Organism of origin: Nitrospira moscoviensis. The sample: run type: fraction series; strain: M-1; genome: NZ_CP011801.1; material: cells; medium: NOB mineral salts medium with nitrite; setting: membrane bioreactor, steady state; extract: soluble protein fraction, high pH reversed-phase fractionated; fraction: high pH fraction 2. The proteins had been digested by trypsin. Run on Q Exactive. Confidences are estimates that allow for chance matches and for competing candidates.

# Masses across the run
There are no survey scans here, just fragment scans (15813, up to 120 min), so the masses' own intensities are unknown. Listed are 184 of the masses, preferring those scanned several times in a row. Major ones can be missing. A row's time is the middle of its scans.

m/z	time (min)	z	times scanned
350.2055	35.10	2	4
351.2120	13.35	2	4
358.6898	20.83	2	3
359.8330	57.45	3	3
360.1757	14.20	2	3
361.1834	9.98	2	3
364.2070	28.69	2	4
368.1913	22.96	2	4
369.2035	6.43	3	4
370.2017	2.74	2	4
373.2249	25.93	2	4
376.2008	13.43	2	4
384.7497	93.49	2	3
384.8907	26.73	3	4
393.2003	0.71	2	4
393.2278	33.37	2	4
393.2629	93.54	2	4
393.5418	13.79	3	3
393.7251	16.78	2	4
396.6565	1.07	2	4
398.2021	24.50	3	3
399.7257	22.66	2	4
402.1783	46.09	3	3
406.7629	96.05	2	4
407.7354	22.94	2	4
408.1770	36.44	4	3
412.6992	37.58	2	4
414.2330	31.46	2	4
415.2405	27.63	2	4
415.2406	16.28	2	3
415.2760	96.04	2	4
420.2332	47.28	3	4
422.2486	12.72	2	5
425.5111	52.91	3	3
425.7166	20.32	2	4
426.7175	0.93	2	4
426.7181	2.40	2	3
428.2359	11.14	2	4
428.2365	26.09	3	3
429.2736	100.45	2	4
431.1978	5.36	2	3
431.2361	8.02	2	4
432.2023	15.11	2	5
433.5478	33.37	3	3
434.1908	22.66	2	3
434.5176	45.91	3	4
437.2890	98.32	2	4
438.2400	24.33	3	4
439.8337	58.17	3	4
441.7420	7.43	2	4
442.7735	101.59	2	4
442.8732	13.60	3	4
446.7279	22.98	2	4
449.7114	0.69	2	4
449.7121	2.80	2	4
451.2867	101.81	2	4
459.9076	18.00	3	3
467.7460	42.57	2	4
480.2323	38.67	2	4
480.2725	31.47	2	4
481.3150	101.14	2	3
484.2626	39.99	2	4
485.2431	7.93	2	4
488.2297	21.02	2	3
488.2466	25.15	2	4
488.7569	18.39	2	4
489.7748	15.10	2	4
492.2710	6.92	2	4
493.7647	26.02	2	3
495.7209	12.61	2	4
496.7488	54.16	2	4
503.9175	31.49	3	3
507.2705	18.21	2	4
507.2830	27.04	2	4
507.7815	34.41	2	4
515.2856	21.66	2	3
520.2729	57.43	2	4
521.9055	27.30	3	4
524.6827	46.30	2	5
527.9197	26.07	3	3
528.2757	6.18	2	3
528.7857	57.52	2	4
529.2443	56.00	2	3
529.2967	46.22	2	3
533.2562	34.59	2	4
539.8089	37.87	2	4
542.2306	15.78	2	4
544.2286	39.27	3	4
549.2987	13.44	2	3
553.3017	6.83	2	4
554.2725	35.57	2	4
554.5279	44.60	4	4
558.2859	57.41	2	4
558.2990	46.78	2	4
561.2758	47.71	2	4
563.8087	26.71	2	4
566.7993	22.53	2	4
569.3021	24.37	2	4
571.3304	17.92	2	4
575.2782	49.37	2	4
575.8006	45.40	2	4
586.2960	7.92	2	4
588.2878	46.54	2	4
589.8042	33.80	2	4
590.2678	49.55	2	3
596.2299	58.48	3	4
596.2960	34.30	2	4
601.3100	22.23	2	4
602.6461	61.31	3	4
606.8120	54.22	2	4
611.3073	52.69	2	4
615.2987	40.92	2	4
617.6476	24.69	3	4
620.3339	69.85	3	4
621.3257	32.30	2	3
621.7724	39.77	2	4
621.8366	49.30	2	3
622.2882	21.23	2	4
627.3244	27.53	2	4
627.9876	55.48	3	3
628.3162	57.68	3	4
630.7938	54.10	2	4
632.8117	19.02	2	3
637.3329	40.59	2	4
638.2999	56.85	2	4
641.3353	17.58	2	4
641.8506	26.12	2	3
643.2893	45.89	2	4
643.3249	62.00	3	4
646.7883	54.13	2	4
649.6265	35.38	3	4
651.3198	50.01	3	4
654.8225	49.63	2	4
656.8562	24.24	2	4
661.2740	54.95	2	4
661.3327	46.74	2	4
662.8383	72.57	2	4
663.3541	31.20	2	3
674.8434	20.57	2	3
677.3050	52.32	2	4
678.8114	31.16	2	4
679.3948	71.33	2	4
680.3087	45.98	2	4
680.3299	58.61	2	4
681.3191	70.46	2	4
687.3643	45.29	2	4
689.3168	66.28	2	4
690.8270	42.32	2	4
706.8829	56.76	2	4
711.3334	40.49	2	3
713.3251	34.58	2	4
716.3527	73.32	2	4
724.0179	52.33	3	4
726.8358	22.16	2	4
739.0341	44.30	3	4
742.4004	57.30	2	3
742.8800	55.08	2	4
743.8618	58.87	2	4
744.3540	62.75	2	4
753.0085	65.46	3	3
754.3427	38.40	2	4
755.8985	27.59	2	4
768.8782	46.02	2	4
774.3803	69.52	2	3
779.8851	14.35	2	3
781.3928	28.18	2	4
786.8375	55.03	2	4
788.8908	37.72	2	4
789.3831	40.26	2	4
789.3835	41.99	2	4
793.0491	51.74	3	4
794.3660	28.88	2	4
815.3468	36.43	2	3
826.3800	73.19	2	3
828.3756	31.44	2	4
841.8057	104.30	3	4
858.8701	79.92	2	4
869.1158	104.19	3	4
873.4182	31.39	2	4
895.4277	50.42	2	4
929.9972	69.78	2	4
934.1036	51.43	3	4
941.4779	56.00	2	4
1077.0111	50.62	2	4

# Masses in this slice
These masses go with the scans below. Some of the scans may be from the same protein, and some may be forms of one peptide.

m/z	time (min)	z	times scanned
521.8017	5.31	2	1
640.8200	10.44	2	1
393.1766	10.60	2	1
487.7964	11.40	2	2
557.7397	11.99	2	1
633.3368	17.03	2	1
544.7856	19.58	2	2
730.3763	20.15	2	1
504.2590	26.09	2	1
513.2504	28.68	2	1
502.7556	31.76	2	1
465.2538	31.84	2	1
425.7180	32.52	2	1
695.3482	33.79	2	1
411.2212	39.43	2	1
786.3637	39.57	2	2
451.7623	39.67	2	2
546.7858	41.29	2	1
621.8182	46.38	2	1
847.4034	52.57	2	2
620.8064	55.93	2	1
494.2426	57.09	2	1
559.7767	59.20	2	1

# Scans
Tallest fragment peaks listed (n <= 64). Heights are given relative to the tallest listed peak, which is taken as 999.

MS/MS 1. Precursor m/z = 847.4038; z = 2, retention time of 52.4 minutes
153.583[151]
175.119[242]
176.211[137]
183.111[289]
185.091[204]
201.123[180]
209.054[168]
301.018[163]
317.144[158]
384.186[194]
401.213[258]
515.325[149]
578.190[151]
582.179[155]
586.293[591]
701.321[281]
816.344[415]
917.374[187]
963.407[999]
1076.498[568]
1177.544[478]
Peak labels: y1 +R 175.12 | y3 +PE 401.21 | y5 +AN 586.29 | y6 +D 701.32 | y7 +D 816.34 | y8 +F 963.41 | y9 +L 1076.50 | y10 +T 1177.54 | b2 +VT 201.12 | y3-NH3 384.19 | b2-H2O 183.11 | internal TTN 317.14
Match: VTTNTTLFDDANPER
Confidence: 0.99
Source protein: Radical SAM protein (NITMOv2_0728, A0A0K2G8I2)

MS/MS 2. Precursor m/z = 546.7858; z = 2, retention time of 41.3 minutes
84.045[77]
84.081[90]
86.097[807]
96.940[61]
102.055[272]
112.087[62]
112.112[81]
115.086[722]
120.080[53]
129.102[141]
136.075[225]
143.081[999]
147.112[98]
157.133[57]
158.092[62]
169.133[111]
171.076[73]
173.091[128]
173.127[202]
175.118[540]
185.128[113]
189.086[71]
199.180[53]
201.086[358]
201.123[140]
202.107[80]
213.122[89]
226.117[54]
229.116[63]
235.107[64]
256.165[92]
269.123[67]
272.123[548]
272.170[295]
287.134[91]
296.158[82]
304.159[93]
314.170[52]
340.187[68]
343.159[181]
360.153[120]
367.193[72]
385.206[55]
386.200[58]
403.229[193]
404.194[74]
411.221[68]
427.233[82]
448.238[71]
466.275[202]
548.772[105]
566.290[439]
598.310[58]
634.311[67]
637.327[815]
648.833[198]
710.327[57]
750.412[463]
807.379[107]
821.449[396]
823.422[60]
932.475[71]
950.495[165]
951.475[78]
Peak labels: y1 +R 175.12 | y2 +E 304.16 | y3 +V 403.23 | y4 +Y 566.29 | y5 +A 637.33 | y6 +L 750.41 | y7 +A 821.45 | y8 +E 950.50 | b2 +AA 143.08 | b3 +E 272.12 | b4 +A 343.16 | y1-NH3 158.09 | y2-NH3 287.13 | y3-NH3 386.20 | y6-NH3++ 367.19 | y8-H2O 932.48 | a2 115.09 | internal AL-CO 157.13 | internal AE-CO 173.09 | internal AL 185.13 | internal AE 201.09 | internal VE-CO 201.12 | internal VE 229.12 | internal AY 235.11 | internal ALA 256.17 | internal EAL-H2O 296.16 | internal EAL 314.17 | internal AEAL 385.21 | E-H2O immonium 84.05 | L/I immonium 86.10 | E immonium 102.06 | R-NH3 immonium 112.09 | Y immonium 136.08
Match: AAEALAYVER
Confidence: 0.99
Source protein: Phosphoribosylamine--glycine ligase (purD, A0A0K2GC88)

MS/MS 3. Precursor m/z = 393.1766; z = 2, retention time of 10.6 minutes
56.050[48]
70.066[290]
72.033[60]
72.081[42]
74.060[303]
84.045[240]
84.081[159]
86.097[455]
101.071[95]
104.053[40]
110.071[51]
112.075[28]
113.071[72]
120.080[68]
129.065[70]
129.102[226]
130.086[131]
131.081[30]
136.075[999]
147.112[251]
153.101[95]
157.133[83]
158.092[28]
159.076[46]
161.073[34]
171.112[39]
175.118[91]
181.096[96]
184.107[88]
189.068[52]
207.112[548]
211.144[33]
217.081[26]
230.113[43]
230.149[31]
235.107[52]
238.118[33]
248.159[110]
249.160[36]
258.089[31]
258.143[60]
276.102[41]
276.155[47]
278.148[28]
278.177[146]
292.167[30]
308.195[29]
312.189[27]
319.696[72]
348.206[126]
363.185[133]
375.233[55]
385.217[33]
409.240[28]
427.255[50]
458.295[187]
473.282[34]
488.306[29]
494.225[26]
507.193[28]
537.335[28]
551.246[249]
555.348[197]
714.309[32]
Peak labels: y1 +K 147.11 | y2 +E 276.16 | y3 +S 363.19 | y4 +M 494.23 | y5 +G 551.25 | y6 +Y 714.31 | b2 +AY 235.11 | y1-H2O 129.10 | y1-NH3 130.09 | y2-H2O 258.14 | a2 207.11 | internal GMS-H2O 258.09 | internal GMS 276.10 | E-H2O immonium 84.05 | K-NH3 immonium 84.08 | M immonium 104.05 | Y immonium 136.08
Match: AYGMSEK
Confidence: 0.99
Source protein: ATP-dependent zinc metalloprotease FtsH (ftsH, A0A0K2GHB2)

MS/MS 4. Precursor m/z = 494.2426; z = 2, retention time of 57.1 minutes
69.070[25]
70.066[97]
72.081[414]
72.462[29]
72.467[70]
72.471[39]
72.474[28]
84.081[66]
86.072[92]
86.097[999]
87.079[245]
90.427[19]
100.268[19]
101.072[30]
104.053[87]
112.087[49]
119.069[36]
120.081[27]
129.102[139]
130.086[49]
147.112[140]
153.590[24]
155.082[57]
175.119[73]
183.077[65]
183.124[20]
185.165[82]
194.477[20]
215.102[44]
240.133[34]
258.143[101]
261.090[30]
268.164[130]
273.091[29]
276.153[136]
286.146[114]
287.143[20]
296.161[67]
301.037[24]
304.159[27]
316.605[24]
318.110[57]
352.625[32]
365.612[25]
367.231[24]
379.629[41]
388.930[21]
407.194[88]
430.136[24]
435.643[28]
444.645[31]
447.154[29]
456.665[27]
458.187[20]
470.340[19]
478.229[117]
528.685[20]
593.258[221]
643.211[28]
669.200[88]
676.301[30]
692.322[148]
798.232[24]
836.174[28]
Peak labels: y1 +K 147.11 | y2 +E 276.15 | y3 +M 407.19 | y4 +A 478.23 | y5 +D 593.26 | y6 +V 692.32 | b2 +(pyro)-QA 183.08 | b3 +I 296.16 | y1-H2O 129.10 | y1-NH3 130.09 | y2-H2O 258.14 | a2 155.08 | a3 268.16 | internal VD 215.10 | internal ME 261.09 | internal DAM 318.11 | internal DAME 447.15 | V immonium 72.08 | K-NH3 immonium 84.08 | L/I immonium 86.10 | Q immonium 101.07 | M immonium 104.05
Match: (pyro)-QAIVDAMEK
Confidence: 0.99
Source protein: Phosphoribosylamine--glycine ligase (purD, A0A0K2GC88)

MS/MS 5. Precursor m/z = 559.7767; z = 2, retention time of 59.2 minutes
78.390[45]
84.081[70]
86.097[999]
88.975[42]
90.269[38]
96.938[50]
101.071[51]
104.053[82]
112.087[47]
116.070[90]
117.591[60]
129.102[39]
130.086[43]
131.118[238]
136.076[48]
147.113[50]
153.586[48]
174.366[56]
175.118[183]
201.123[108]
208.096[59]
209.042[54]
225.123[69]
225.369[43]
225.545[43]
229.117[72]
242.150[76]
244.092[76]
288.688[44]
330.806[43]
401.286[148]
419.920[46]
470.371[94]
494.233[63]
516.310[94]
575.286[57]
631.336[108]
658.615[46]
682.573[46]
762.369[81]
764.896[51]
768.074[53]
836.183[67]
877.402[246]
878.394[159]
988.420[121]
Peak labels: y1 +R 175.12 | y3 +LL 401.29 | y4 +D 516.31 | y5 +D 631.34 | y6 +M 762.37 | y7 +D 877.40 | b2 +LQ 242.15 | y8-NH3 988.42 | y8-H2O++ 494.23 | b2-NH3 225.12 | internal DL-CO 201.12 | internal DL 229.12 | internal QD 244.09 | L/I immonium 86.10 | Q immonium 101.07 | M immonium 104.05 | R-NH3 immonium 112.09
Match: LQDMDDLLR
Confidence: 0.99
Source protein: EVE domain-containing protein (NITMOv2_1337, A0A0K2G9Z4)

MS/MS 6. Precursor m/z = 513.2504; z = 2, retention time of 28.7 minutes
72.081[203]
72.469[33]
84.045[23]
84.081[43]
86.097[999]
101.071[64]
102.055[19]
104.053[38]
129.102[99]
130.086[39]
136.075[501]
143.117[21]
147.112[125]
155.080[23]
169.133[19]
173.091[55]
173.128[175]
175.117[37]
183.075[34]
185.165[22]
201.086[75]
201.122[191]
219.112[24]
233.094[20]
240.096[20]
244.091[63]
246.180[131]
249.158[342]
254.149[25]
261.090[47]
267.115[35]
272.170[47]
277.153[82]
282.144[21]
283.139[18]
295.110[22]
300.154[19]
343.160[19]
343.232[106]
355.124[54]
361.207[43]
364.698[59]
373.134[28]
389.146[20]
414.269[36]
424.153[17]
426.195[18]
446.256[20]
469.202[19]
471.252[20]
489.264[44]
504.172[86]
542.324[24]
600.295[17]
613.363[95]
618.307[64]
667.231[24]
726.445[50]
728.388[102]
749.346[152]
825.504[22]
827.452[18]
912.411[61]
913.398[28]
Peak labels: y1 +K 147.11 | y2 +V 246.18 | y3 +D 361.21 | y4 +Q 489.26 | y5 +E 618.31 | y6 +M 749.35 | y7 +Y 912.41 | b2 +IY 277.15 | y1-H2O 129.10 | y1-NH3 130.09 | y4-H2O 471.25 | y5-H2O 600.30 | a2 249.16 | internal ME-CO 233.09 | internal QD 244.09 | internal ME 261.09 | internal YM-CO 267.12 | internal YM 295.11 | internal QDV 343.16 | internal EQD-H2O 355.12 | internal EQD 373.13 | internal MEQ 389.15 | internal YME 424.15 | internal MEQD 504.17 | V immonium 72.08 | E-H2O immonium 84.05 | K-NH3 immonium 84.08 | L/I immonium 86.10 | Q immonium 101.07 | E immonium 102.06 | M immonium 104.05 | Y immonium 136.08
Match: IYMEQDVK
Confidence: 0.99
Source protein: ATP-dependent zinc metalloprotease FtsH (ftsH, A0A0K2GHB2)

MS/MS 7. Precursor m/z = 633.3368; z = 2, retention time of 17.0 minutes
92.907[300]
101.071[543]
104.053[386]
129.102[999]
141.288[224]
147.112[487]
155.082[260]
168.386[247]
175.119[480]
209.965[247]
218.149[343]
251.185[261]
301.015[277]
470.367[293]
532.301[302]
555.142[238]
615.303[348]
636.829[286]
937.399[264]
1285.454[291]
Peak labels: nothing assigned
Match: none found

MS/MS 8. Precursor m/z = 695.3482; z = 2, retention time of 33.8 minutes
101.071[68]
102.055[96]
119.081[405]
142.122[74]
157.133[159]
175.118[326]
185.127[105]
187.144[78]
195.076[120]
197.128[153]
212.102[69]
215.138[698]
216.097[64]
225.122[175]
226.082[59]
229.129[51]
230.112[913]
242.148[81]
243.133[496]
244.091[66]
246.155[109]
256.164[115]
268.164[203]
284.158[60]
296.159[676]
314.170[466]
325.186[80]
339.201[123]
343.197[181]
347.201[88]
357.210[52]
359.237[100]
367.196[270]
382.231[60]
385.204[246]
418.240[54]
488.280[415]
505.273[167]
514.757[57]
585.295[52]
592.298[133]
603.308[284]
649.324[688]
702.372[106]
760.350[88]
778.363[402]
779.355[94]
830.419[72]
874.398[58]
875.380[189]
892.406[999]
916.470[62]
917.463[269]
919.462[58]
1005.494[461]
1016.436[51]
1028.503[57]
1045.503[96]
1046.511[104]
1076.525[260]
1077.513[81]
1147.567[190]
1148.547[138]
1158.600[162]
Peak labels: y1 +R 175.12 | y2 +A 246.16 | y3 +T 347.20 | y4 +A 418.24 | y5 +S 505.27 | y6 +S 592.30 | y7 +G 649.32 | y8 +E 778.36 | y9 +N 892.41 | y10 +L 1005.49 | y11 +A 1076.53 | y12 +A 1147.57 | b2 +EL 243.13 | b3 +A 314.17 | b4 +A 385.20 | y2-NH3 229.13 | y8-H2O 760.35 | y9-H2O 874.40 | y9-NH3 875.38 | b2-H2O 225.12 | b3-H2O 296.16 | b4-H2O 367.20 | a1 102.06 | a2 215.14 | a4 357.21 | internal LA-CO 157.13 | internal LA 185.13 | internal NE-CO 216.10 | internal NE-H2O 226.08 | internal NE 244.09 | internal LAA 256.16
Match: ELAALNEGSSATAR
Confidence: 0.99
Source protein: RNA polymerase sigma factor (rpoE, A0A0K2GA48)

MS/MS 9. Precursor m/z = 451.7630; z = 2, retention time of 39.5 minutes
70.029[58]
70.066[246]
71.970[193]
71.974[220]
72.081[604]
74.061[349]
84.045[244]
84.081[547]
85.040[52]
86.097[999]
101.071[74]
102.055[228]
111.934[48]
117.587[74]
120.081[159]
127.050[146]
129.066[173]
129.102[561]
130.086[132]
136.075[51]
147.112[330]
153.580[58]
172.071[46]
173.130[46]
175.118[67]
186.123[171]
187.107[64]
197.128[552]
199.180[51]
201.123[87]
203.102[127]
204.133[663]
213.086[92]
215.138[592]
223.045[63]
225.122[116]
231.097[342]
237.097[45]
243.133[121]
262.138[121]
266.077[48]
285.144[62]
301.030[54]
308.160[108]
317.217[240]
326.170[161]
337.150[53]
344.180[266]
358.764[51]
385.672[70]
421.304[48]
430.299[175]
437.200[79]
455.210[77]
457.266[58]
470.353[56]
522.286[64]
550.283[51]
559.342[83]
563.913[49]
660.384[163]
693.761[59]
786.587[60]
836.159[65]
Peak labels: y1 +K 147.11 | y2 +G 204.13 | y3 +I 317.22 | y4 +L 430.30 | y5 +E 559.34 | y6 +T 660.38 | b2 +EI 243.13 | b3 +T 344.18 | y1-H2O 129.10 | y1-NH3 130.09 | y2-H2O 186.12 | y2-NH3 187.11 | b2-H2O 225.12 | b3-H2O 326.17 | b4-H2O 455.21 | a1 102.06 | a2 215.14 | internal ITEL 457.27 | T immonium 74.06 | E-H2O immonium 84.05 | K-NH3 immonium 84.08 | L/I immonium 86.10
Match: EITELIGK
Confidence: 0.99
Source protein: cysteine synthase (cysK, A0A0K2GDY0)

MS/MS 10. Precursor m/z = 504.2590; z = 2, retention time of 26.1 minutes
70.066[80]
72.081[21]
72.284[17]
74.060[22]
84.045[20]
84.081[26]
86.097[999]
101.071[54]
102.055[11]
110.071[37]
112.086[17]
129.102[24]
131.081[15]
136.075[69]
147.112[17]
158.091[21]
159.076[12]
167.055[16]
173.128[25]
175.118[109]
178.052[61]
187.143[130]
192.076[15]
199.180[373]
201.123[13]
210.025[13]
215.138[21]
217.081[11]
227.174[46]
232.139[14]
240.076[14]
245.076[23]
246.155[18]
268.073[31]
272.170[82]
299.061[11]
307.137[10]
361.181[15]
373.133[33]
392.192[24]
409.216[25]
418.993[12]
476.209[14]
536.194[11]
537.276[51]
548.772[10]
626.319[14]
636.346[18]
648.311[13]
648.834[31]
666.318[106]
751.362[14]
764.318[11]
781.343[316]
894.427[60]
Peak labels: y1 +R 175.12 | y2 +A 246.16 | y3 +Y 409.22 | y4 +Q 537.28 | y5 +E 666.32 | y6 +D 781.34 | y7 +I 894.43 | b2 +II 227.17 | y1-NH3 158.09 | y3-NH3 392.19 | y5-H2O 648.31 | y6-NH3 764.32 | a2 199.18 | internal DE-CO 217.08 | internal DE 245.08 | internal DEQ 373.13 | internal DEQY 536.19 | E-H2O immonium 84.05 | L/I immonium 86.10 | Q immonium 101.07 | E immonium 102.06 | R-NH3 immonium 112.09 | Y immonium 136.08
Match: IIDEQYAR
Confidence: 0.99
Source protein: ATP-dependent zinc metalloprotease FtsH (ftsH, A0A0K2GHB2)

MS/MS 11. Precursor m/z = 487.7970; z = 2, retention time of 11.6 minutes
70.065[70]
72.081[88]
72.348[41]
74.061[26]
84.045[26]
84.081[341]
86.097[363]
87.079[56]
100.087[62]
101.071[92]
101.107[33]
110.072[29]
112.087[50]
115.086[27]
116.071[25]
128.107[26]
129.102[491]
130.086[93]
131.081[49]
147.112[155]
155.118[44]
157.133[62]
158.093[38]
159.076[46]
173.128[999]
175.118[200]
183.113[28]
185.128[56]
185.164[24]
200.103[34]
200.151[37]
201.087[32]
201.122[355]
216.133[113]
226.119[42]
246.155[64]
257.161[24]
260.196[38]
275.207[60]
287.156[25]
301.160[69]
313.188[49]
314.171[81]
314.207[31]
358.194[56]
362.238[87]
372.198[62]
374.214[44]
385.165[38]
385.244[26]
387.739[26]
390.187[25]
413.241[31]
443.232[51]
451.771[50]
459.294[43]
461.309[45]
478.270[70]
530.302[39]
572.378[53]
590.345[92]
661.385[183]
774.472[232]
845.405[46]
Peak labels: y1 +K 147.11 | y2 +K 275.21 | y3 +S 362.24 | y4 +V 461.31 | y5 +E 590.35 | y6 +A 661.39 | y7 +I 774.47 | y7++ 387.74 | b2 +TV 201.12 | b3 +I 314.21 | b4 +A 385.24 | y1-H2O 129.10 | y1-NH3 130.09 | b2-H2O 183.11 | a1 74.06 | a2 173.13 | internal IA-CO 157.13 | internal IA 185.13 | internal AE 201.09 | internal SK 216.13 | internal IAE 314.17 | internal VIAE 413.24 | V immonium 72.08 | E-H2O immonium 84.05 | K-NH3 immonium 84.08 | L/I immonium 86.10 | K immonium 101.11
Match: TVIAEVSKK
Confidence: 0.99
Source protein: Large ribosomal subunit protein uL29 (rpmC, A0A0K2GAK8)

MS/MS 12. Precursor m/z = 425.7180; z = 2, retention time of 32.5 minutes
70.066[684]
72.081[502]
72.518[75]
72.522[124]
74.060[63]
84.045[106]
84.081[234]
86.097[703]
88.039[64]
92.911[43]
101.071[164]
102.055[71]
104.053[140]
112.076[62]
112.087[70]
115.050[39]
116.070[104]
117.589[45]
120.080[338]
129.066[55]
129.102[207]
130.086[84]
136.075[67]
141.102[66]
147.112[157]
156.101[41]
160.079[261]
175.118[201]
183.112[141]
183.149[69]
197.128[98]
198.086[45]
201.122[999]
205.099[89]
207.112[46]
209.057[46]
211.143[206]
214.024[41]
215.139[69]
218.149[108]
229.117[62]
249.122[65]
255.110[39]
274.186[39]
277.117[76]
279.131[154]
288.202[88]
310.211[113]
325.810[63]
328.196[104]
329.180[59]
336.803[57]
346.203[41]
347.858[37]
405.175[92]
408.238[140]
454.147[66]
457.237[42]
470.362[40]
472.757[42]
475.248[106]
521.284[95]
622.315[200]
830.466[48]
Peak labels: y1 +K 147.11 | y2 +A 218.15 | y3 +Q 346.20 | y4 +E 475.25 | y5 +F 622.32 | b2 +DL 229.12 | y1-H2O 129.10 | y1-NH3 130.09 | y3-H2O 328.20 | y3-NH3 329.18 | y4-H2O 457.24 | a1 88.04 | a2 201.12 | internal FEQ 405.18 | E-H2O immonium 84.05 | K-NH3 immonium 84.08 | L/I immonium 86.10 | Q immonium 101.07 | E immonium 102.06 | F immonium 120.08
Match: DLFEQAK
Confidence: 0.99
Source protein: ATP-dependent zinc metalloprotease FtsH (ftsH, A0A0K2GHB2)

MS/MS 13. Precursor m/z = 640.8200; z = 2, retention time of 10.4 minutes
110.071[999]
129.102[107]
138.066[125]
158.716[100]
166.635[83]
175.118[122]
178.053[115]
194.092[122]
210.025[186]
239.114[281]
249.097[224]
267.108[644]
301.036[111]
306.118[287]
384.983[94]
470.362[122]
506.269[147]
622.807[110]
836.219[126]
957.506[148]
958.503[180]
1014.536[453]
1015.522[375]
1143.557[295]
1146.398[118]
Peak labels: y1 +R 175.12 | y4 +YPA 506.27 | y8 957.51 | y9 +G 1014.54 | y10 +E 1143.56 | b2 +HE 267.11 | b2-H2O 249.10 | b3-H2O 306.12 | a2 239.11 | H immonium 110.07
Match: HEGPPKEYPAR
Confidence: 0.99
Source protein: Putative Cytochrome c (NITMOv2_0738, A0A0K2G8I9)

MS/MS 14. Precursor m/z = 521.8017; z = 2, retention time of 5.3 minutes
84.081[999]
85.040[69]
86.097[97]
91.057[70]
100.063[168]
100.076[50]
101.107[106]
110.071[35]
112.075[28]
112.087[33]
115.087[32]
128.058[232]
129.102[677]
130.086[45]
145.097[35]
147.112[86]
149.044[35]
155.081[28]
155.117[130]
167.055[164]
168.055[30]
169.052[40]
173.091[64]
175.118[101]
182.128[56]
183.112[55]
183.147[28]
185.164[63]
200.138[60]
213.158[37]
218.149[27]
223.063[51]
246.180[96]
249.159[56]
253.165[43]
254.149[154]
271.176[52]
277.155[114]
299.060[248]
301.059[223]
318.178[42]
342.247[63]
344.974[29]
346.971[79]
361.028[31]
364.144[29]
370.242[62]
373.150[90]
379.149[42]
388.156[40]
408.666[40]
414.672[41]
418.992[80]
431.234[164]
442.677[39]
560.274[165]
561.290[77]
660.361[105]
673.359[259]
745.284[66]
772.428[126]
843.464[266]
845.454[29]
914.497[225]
Peak labels: y1 +R 175.12 | y4 +GAQ 431.23 | y5 +E 560.27 | y6 +I 673.36 | y7 +V 772.43 | y8 +A 843.46 | y9 +A 914.50 | b2 +KA 200.14 | b3 +A 271.18 | b4 +V 370.24 | b2-H2O 182.13 | b2-NH3 183.11 | b3-H2O 253.17 | b3-NH3 254.15 | a1 101.11 | a4 342.25 | K-NH3 immonium 84.08 | L/I immonium 86.10 | R-NH3 immonium 112.09
Match: KAAVIEGAQR
Confidence: 0.99
Source protein: ATP-dependent zinc metalloprotease FtsH (ftsH, A0A0K2GHB2)

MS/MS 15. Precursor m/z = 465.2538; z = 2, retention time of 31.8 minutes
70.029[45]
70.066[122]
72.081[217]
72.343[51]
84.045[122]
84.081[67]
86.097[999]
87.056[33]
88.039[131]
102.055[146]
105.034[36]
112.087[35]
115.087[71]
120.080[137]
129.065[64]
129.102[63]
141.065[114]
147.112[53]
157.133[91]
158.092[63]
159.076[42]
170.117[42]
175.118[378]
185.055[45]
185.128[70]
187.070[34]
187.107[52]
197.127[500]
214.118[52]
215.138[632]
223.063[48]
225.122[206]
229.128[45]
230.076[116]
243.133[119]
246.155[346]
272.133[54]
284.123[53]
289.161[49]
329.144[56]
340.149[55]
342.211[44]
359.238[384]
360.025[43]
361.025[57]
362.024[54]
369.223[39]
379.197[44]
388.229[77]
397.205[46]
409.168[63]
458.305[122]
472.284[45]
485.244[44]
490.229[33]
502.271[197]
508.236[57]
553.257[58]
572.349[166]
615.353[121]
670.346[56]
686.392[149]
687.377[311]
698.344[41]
Peak labels: y1 +R 175.12 | y2 +A 246.16 | y3 +I 359.24 | y4 +V 458.31 | y5 +N 572.35 | y6 +D 687.38 | b2 +EL 243.13 | y1-NH3 158.09 | y2-NH3 229.13 | y3-NH3 342.21 | y6-NH3 670.35 | b2-H2O 225.12 | b3-H2O 340.15 | b5-H2O 553.26 | a1 102.06 | a2 215.14 | internal IA-CO 157.13 | internal IA 185.13 | internal NV 214.12 | internal DN 230.08 | internal DNV 329.14 | V immonium 72.08 | E-H2O immonium 84.05 | L/I immonium 86.10 | N immonium 87.06 | D immonium 88.04 | R-NH3 immonium 112.09
Match: ELDNVIAR
Confidence: 0.99
Source protein: Transcriptional regulatory protein ZraR (zraR, A0A0K2GGP2)
Probable co-eluting peptide: ELALNVNR, charge 2, m/z 464.76; its peaks: y2 289.16 | y3 388.23 | y4 502.27 | y5 615.35 | y6 686.39

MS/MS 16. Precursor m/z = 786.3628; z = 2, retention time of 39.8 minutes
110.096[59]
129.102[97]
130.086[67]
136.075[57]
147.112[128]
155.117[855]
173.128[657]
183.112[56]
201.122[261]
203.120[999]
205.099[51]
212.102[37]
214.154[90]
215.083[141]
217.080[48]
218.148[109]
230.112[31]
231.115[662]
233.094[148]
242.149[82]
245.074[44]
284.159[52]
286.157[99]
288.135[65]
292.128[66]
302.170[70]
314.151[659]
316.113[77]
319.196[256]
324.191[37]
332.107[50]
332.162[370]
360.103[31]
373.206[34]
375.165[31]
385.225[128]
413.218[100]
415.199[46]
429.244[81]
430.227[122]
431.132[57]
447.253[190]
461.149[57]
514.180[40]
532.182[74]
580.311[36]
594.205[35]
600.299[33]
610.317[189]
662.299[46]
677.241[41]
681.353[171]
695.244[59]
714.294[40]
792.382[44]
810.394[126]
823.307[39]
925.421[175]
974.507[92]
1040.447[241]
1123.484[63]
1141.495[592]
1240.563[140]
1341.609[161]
Peak labels: y1 +K 147.11 | y2 +A 218.15 | y3 +T 319.20 | y4 +Q 447.25 | y5 +Y 610.32 | y6 +A 681.35 | y7 +E 810.39 | y8 +D 925.42 | y9 +D 1040.45 | y10 +T 1141.50 | y11 +V 1240.56 | y12 +T 1341.61 | b2 +VM 231.12 | b3 +T 332.16 | y1-H2O 129.10 | y1-NH3 130.09 | y2-NH3 201.12 | y3-NH3 302.17 | y4-H2O 429.24 | y4-NH3 430.23 | y7-H2O 792.38 | y10-H2O 1123.48 | y12-H2O++ 662.30 | b3-H2O 314.15 | b4-H2O 413.22 | a2 203.12 | internal MT-CO 205.10 | internal QT-H2O 212.10 | internal MT-H2O 215.08 | internal TD 217.08 | internal QT 230.11 | internal MT 233.09 | internal DE 245.07 | internal YQ 292.13 | internal DEA 316.11 | internal TDD 332.11 | internal DDE 360.10 | internal TDDE 461.15 | Y immonium 136.08
Match: VMTVTDDEAYQTAK
Confidence: 0.99
Source protein: cysteine synthase (cysK, A0A0K2GDY0)

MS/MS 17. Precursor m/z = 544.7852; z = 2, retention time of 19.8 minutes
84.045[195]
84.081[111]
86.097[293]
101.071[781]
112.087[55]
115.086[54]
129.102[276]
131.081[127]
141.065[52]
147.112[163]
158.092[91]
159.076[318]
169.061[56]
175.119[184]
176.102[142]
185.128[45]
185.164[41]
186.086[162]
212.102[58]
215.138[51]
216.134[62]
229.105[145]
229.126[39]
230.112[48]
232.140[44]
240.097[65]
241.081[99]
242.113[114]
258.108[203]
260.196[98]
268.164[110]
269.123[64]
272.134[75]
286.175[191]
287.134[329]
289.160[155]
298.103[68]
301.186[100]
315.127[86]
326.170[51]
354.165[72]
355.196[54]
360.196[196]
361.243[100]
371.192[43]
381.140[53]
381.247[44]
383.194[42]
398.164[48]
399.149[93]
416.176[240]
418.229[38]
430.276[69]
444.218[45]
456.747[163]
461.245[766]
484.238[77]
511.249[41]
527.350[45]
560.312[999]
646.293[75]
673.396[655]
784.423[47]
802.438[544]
Peak labels: y1 +R 175.12 | y2 +G 232.14 | y3 +G 289.16 | y4 +A 360.20 | y5 +T 461.25 | y6 +V 560.31 | y7 +I 673.40 | y8 +E 802.44 | b2 +TG 159.08 | b3 +Q 287.13 | b4 +E 416.18 | y1-NH3 158.09 | y3-NH3 272.13 | y5-NH3 444.22 | y8-H2O 784.42 | y9-H2O++ 456.75 | b2-H2O 141.07 | b3-H2O 269.12 | b4-H2O 398.16 | b4-NH3 399.15 | b5-H2O 511.25 | a2 131.08 | internal GQ 186.09 | internal TAG-H2O 212.10 | internal TAG 230.11 | internal QE-H2O 240.10 | internal QE 258.11 | internal GQE 315.13 | internal QEI 371.19 | E-H2O immonium 84.05 | L/I immonium 86.10 | Q immonium 101.07 | R-NH3 immonium 112.09
Match: TGQEIVTAGGR
Confidence: 0.99
Source protein: Phosphoribosylamine--glycine ligase (purD, A0A0K2GC88)

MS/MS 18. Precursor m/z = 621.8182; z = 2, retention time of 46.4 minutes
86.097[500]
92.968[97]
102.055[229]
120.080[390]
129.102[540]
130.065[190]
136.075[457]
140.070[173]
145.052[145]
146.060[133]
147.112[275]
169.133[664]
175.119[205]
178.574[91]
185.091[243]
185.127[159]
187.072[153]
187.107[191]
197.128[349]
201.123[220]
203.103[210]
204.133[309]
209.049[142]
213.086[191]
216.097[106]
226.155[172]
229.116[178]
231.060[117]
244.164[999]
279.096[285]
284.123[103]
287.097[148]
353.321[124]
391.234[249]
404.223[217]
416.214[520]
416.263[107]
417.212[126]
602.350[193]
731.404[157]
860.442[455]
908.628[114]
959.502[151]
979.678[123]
Peak labels: y1 +R 175.12 | y4 +SAA 404.22 | y7 +EVV 731.40 | y8 +E 860.44 | y9 +V 959.50 | b2 +GE 187.07 | b3 +P 284.12 | E immonium 102.06
Match: GEPVEEVVSAAR
Confidence: 0.90
Source protein: Deoxyribodipyrimidine photo-lyase (phrA, A0A0K2G6U9)

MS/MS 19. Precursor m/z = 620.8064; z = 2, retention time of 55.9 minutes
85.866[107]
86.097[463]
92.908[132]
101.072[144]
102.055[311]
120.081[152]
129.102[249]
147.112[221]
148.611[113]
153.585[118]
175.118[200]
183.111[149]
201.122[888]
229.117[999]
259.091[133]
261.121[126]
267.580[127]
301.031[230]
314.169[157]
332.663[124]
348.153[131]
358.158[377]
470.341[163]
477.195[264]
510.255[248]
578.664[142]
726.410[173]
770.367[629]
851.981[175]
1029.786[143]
Peak labels: y1 +K 147.11 | y4 +SEF 510.26 | y6 +PY 770.37 | b2 +VE 229.12 | b3 +E 358.16 | y1-H2O 129.10 | a2 201.12 | internal EE 259.09 | internal PY 261.12 | internal PYS 348.15 | internal PYSE 477.20 | L/I immonium 86.10 | E immonium 102.06 | F immonium 120.08
Match: VEELPYSEFK
Confidence: 0.99
Source protein: ATP-dependent zinc metalloprotease FtsH (ftsH, A0A0K2GHB2)

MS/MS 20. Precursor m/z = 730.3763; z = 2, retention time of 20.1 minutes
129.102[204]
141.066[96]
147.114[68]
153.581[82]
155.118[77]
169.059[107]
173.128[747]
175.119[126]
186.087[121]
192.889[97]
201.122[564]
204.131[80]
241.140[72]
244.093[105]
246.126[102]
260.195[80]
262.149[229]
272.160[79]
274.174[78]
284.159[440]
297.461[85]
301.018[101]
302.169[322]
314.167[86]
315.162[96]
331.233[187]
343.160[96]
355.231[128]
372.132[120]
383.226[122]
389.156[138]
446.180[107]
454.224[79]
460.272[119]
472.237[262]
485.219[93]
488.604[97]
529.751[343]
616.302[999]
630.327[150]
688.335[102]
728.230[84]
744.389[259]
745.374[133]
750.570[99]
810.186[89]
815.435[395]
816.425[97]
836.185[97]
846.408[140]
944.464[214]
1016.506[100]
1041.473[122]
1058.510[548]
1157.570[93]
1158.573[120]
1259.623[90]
Peak labels: y1 +R 175.12 | y2 +S 262.15 | y5 +PQE 616.30 | y6 +K 744.39 | y7 +A 815.44 | y8 +E 944.46 | y9 +N 1058.51 | y9++ 529.75 | y10 +V 1157.57 | b2 +SL 201.12 | b3 +T 302.17 | y9-NH3 1041.47 | b3-H2O 284.16 | b4-H2O 383.23 | a2 173.13 | a3 274.17 | internal NE 244.09 | internal TVN 315.16 | internal VNE 343.16 | y10 isotope 1158.57
Match: SLTVNEAKPQESR via the M+1 peak
Confidence: 0.99
Source protein: Putative RNA-binding protein RbpA (rbpA, A0A0K2G8D2)

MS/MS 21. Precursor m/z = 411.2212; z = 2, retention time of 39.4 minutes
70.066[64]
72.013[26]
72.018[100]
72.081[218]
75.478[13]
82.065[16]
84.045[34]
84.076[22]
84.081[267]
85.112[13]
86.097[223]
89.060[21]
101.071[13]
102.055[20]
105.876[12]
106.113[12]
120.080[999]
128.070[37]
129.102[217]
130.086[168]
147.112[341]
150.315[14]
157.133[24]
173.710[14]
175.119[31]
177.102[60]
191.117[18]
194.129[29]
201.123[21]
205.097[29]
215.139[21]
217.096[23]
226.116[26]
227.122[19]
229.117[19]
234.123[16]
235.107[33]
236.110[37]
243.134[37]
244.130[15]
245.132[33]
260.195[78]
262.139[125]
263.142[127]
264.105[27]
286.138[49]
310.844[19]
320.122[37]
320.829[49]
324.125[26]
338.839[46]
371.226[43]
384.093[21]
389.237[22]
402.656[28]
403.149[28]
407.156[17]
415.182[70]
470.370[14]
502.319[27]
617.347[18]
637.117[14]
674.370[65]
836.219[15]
Peak labels: y1 +K 147.11 | y2 +I 260.20 | y3 +E 389.24 | y4 +I 502.32 | y5 +D 617.35 | y6 +G 674.37 | b2 +FG 205.10 | b3 +D 320.12 | y1-H2O 129.10 | y1-NH3 130.09 | y3-H2O 371.23 | a2 177.10 | internal DI-CO 201.12 | internal IE-CO 215.14 | internal DI 229.12 | internal IE 243.13 | internal GDI 286.14 | internal GDIE 415.18 | E-H2O immonium 84.05 | K-NH3 immonium 84.08 | L/I immonium 86.10 | E immonium 102.06 | F immonium 120.08
Match: FGDIEIK
Confidence: 0.99
Source protein: Peptidyl-prolyl cis-trans isomerase (ppiA, A0A0K2G8B9)

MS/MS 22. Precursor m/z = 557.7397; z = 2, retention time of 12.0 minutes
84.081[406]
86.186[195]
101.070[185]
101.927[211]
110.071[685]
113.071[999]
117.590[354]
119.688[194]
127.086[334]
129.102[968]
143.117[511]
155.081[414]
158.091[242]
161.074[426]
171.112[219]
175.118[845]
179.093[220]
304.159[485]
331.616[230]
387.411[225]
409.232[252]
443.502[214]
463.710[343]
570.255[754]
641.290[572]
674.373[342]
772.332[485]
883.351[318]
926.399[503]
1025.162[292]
Peak labels: y1 +R 175.12 | y2 +E 304.16 | y4 +HE 570.26 | y5 +A 641.29 | y6 +M 772.33 | y8 +GP 926.40 | y8++ 463.71 | y1-NH3 158.09 | a2 161.07 | internal GP-CO 127.09 | internal GP 155.08 | H immonium 110.07
Match: GMGPMAHEER
Confidence: 0.99
Source protein: ATP-dependent zinc metalloprotease FtsH (ftsH, A0A0K2GHB2)

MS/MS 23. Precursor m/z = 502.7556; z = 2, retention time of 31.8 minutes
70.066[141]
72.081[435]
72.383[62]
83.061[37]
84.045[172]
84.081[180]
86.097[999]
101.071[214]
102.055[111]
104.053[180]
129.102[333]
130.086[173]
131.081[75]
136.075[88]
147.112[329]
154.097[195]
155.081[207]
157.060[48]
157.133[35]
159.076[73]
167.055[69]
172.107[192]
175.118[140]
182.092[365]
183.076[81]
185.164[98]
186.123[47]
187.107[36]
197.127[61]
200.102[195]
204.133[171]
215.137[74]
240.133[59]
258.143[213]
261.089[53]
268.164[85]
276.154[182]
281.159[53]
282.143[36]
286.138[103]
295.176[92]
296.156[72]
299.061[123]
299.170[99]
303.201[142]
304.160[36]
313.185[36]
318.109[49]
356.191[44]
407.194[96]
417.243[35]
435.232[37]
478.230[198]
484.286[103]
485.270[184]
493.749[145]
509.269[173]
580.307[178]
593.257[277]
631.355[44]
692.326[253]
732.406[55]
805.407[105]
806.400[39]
Compared with scan 4, this peptide measures about 17.03 Da heavier. The peaks in common include scan 4's y1, y2, y3, y4, y5 and y6. Shifted by that mass: that scan's b2 to 200.10, b3 to 313.19.
Peak labels: y1 +K 147.11 | y2 +E 276.15 | y3 +M 407.19 | y4 +A 478.23 | y5 +D 593.26 | y6 +V 692.33 | y7 +I 805.41 | b2 +QA 200.10 | b3 +I 313.19 | y1-H2O 129.10 | y1-NH3 130.09 | y2-H2O 258.14 | b2-H2O 182.09 | b2-NH3 183.08 | b3-H2O 295.18 | b3-NH3 296.16 | b5-H2O 509.27 | b6-H2O 580.31 | a1 101.07 | a2 172.11 | precursor-H2O++ 493.75 | internal ME 261.09 | internal VDA 286.14 | internal DAM 318.11 | V immonium 72.08 | E-H2O immonium 84.05 | K-NH3 immonium 84.08 | L/I immonium 86.10 | E immonium 102.06 | M immonium 104.05
Match: QAIVDAMEK
Confidence: 0.99
Source protein: Phosphoribosylamine--glycine ligase (purD, A0A0K2GC88)

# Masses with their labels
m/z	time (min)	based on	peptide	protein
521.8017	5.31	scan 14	KAAVIEGAQR	ftsH
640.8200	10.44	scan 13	HEGPPKEYPAR	Putative Cytochrome c (A0A0K2G8I9)
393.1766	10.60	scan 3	AYGMSEK	ftsH
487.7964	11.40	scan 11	TVIAEVSKK	rpmC
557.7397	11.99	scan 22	GMGPMAHEER	ftsH
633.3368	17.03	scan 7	unlabelled	-
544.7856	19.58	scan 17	TGQEIVTAGGR	purD
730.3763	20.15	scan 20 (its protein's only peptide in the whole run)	SLTVNEAKPQESR via the M+1 peak	rbpA (rests on one peptide)
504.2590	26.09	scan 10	IIDEQYAR	ftsH
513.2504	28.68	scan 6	IYMEQDVK	ftsH
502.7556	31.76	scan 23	QAIVDAMEK	purD
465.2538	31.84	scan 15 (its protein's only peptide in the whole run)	ELDNVIAR	zraR (rests on one peptide)
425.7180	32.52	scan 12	DLFEQAK	ftsH
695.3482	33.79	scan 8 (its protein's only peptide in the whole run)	ELAALNEGSSATAR	rpoE (rests on one peptide)
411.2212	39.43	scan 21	FGDIEIK	ppiA
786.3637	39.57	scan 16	VMTVTDDEAYQTAK	cysK
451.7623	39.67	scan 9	EITELIGK	cysK
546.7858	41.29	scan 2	AAEALAYVER	purD
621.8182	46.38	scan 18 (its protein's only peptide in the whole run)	GEPVEEVVSAAR	phrA (rests on one peptide)
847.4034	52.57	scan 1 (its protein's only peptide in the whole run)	VTTNTTLFDDANPER	Radical SAM protein (A0A0K2G8I2) (rests on one peptide)
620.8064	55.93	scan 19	VEELPYSEFK	ftsH
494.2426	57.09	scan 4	(pyro)-QAIVDAMEK	purD
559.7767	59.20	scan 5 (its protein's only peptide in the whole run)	LQDMDDLLR	EVE domain-containing protein (A0A0K2G9Z4) (rests on one peptide)

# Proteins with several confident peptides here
- Scans 2, 4, 17 and 23: 3 peptides of Phosphoribosylamine--glycine ligase (purD, A0A0K2GC88). These scans cover residues 126-135, 164-172 and 369-379 of its 424 residues.
- Scans 3, 6, 10, 12, 14, 19 and 22: 7 peptides of ATP-dependent zinc metalloprotease FtsH (ftsH, A0A0K2GHB2). These scans cover residues 32-41, 147-154, 241-247, 267-276, 510-516, 557-564 and 573-582 of its 601 residues.
- Scans 9 and 16: 2 peptides of cysteine synthase (cysK, A0A0K2GDY0). These scans cover residues 8-15 and 242-255 of its 309 residues.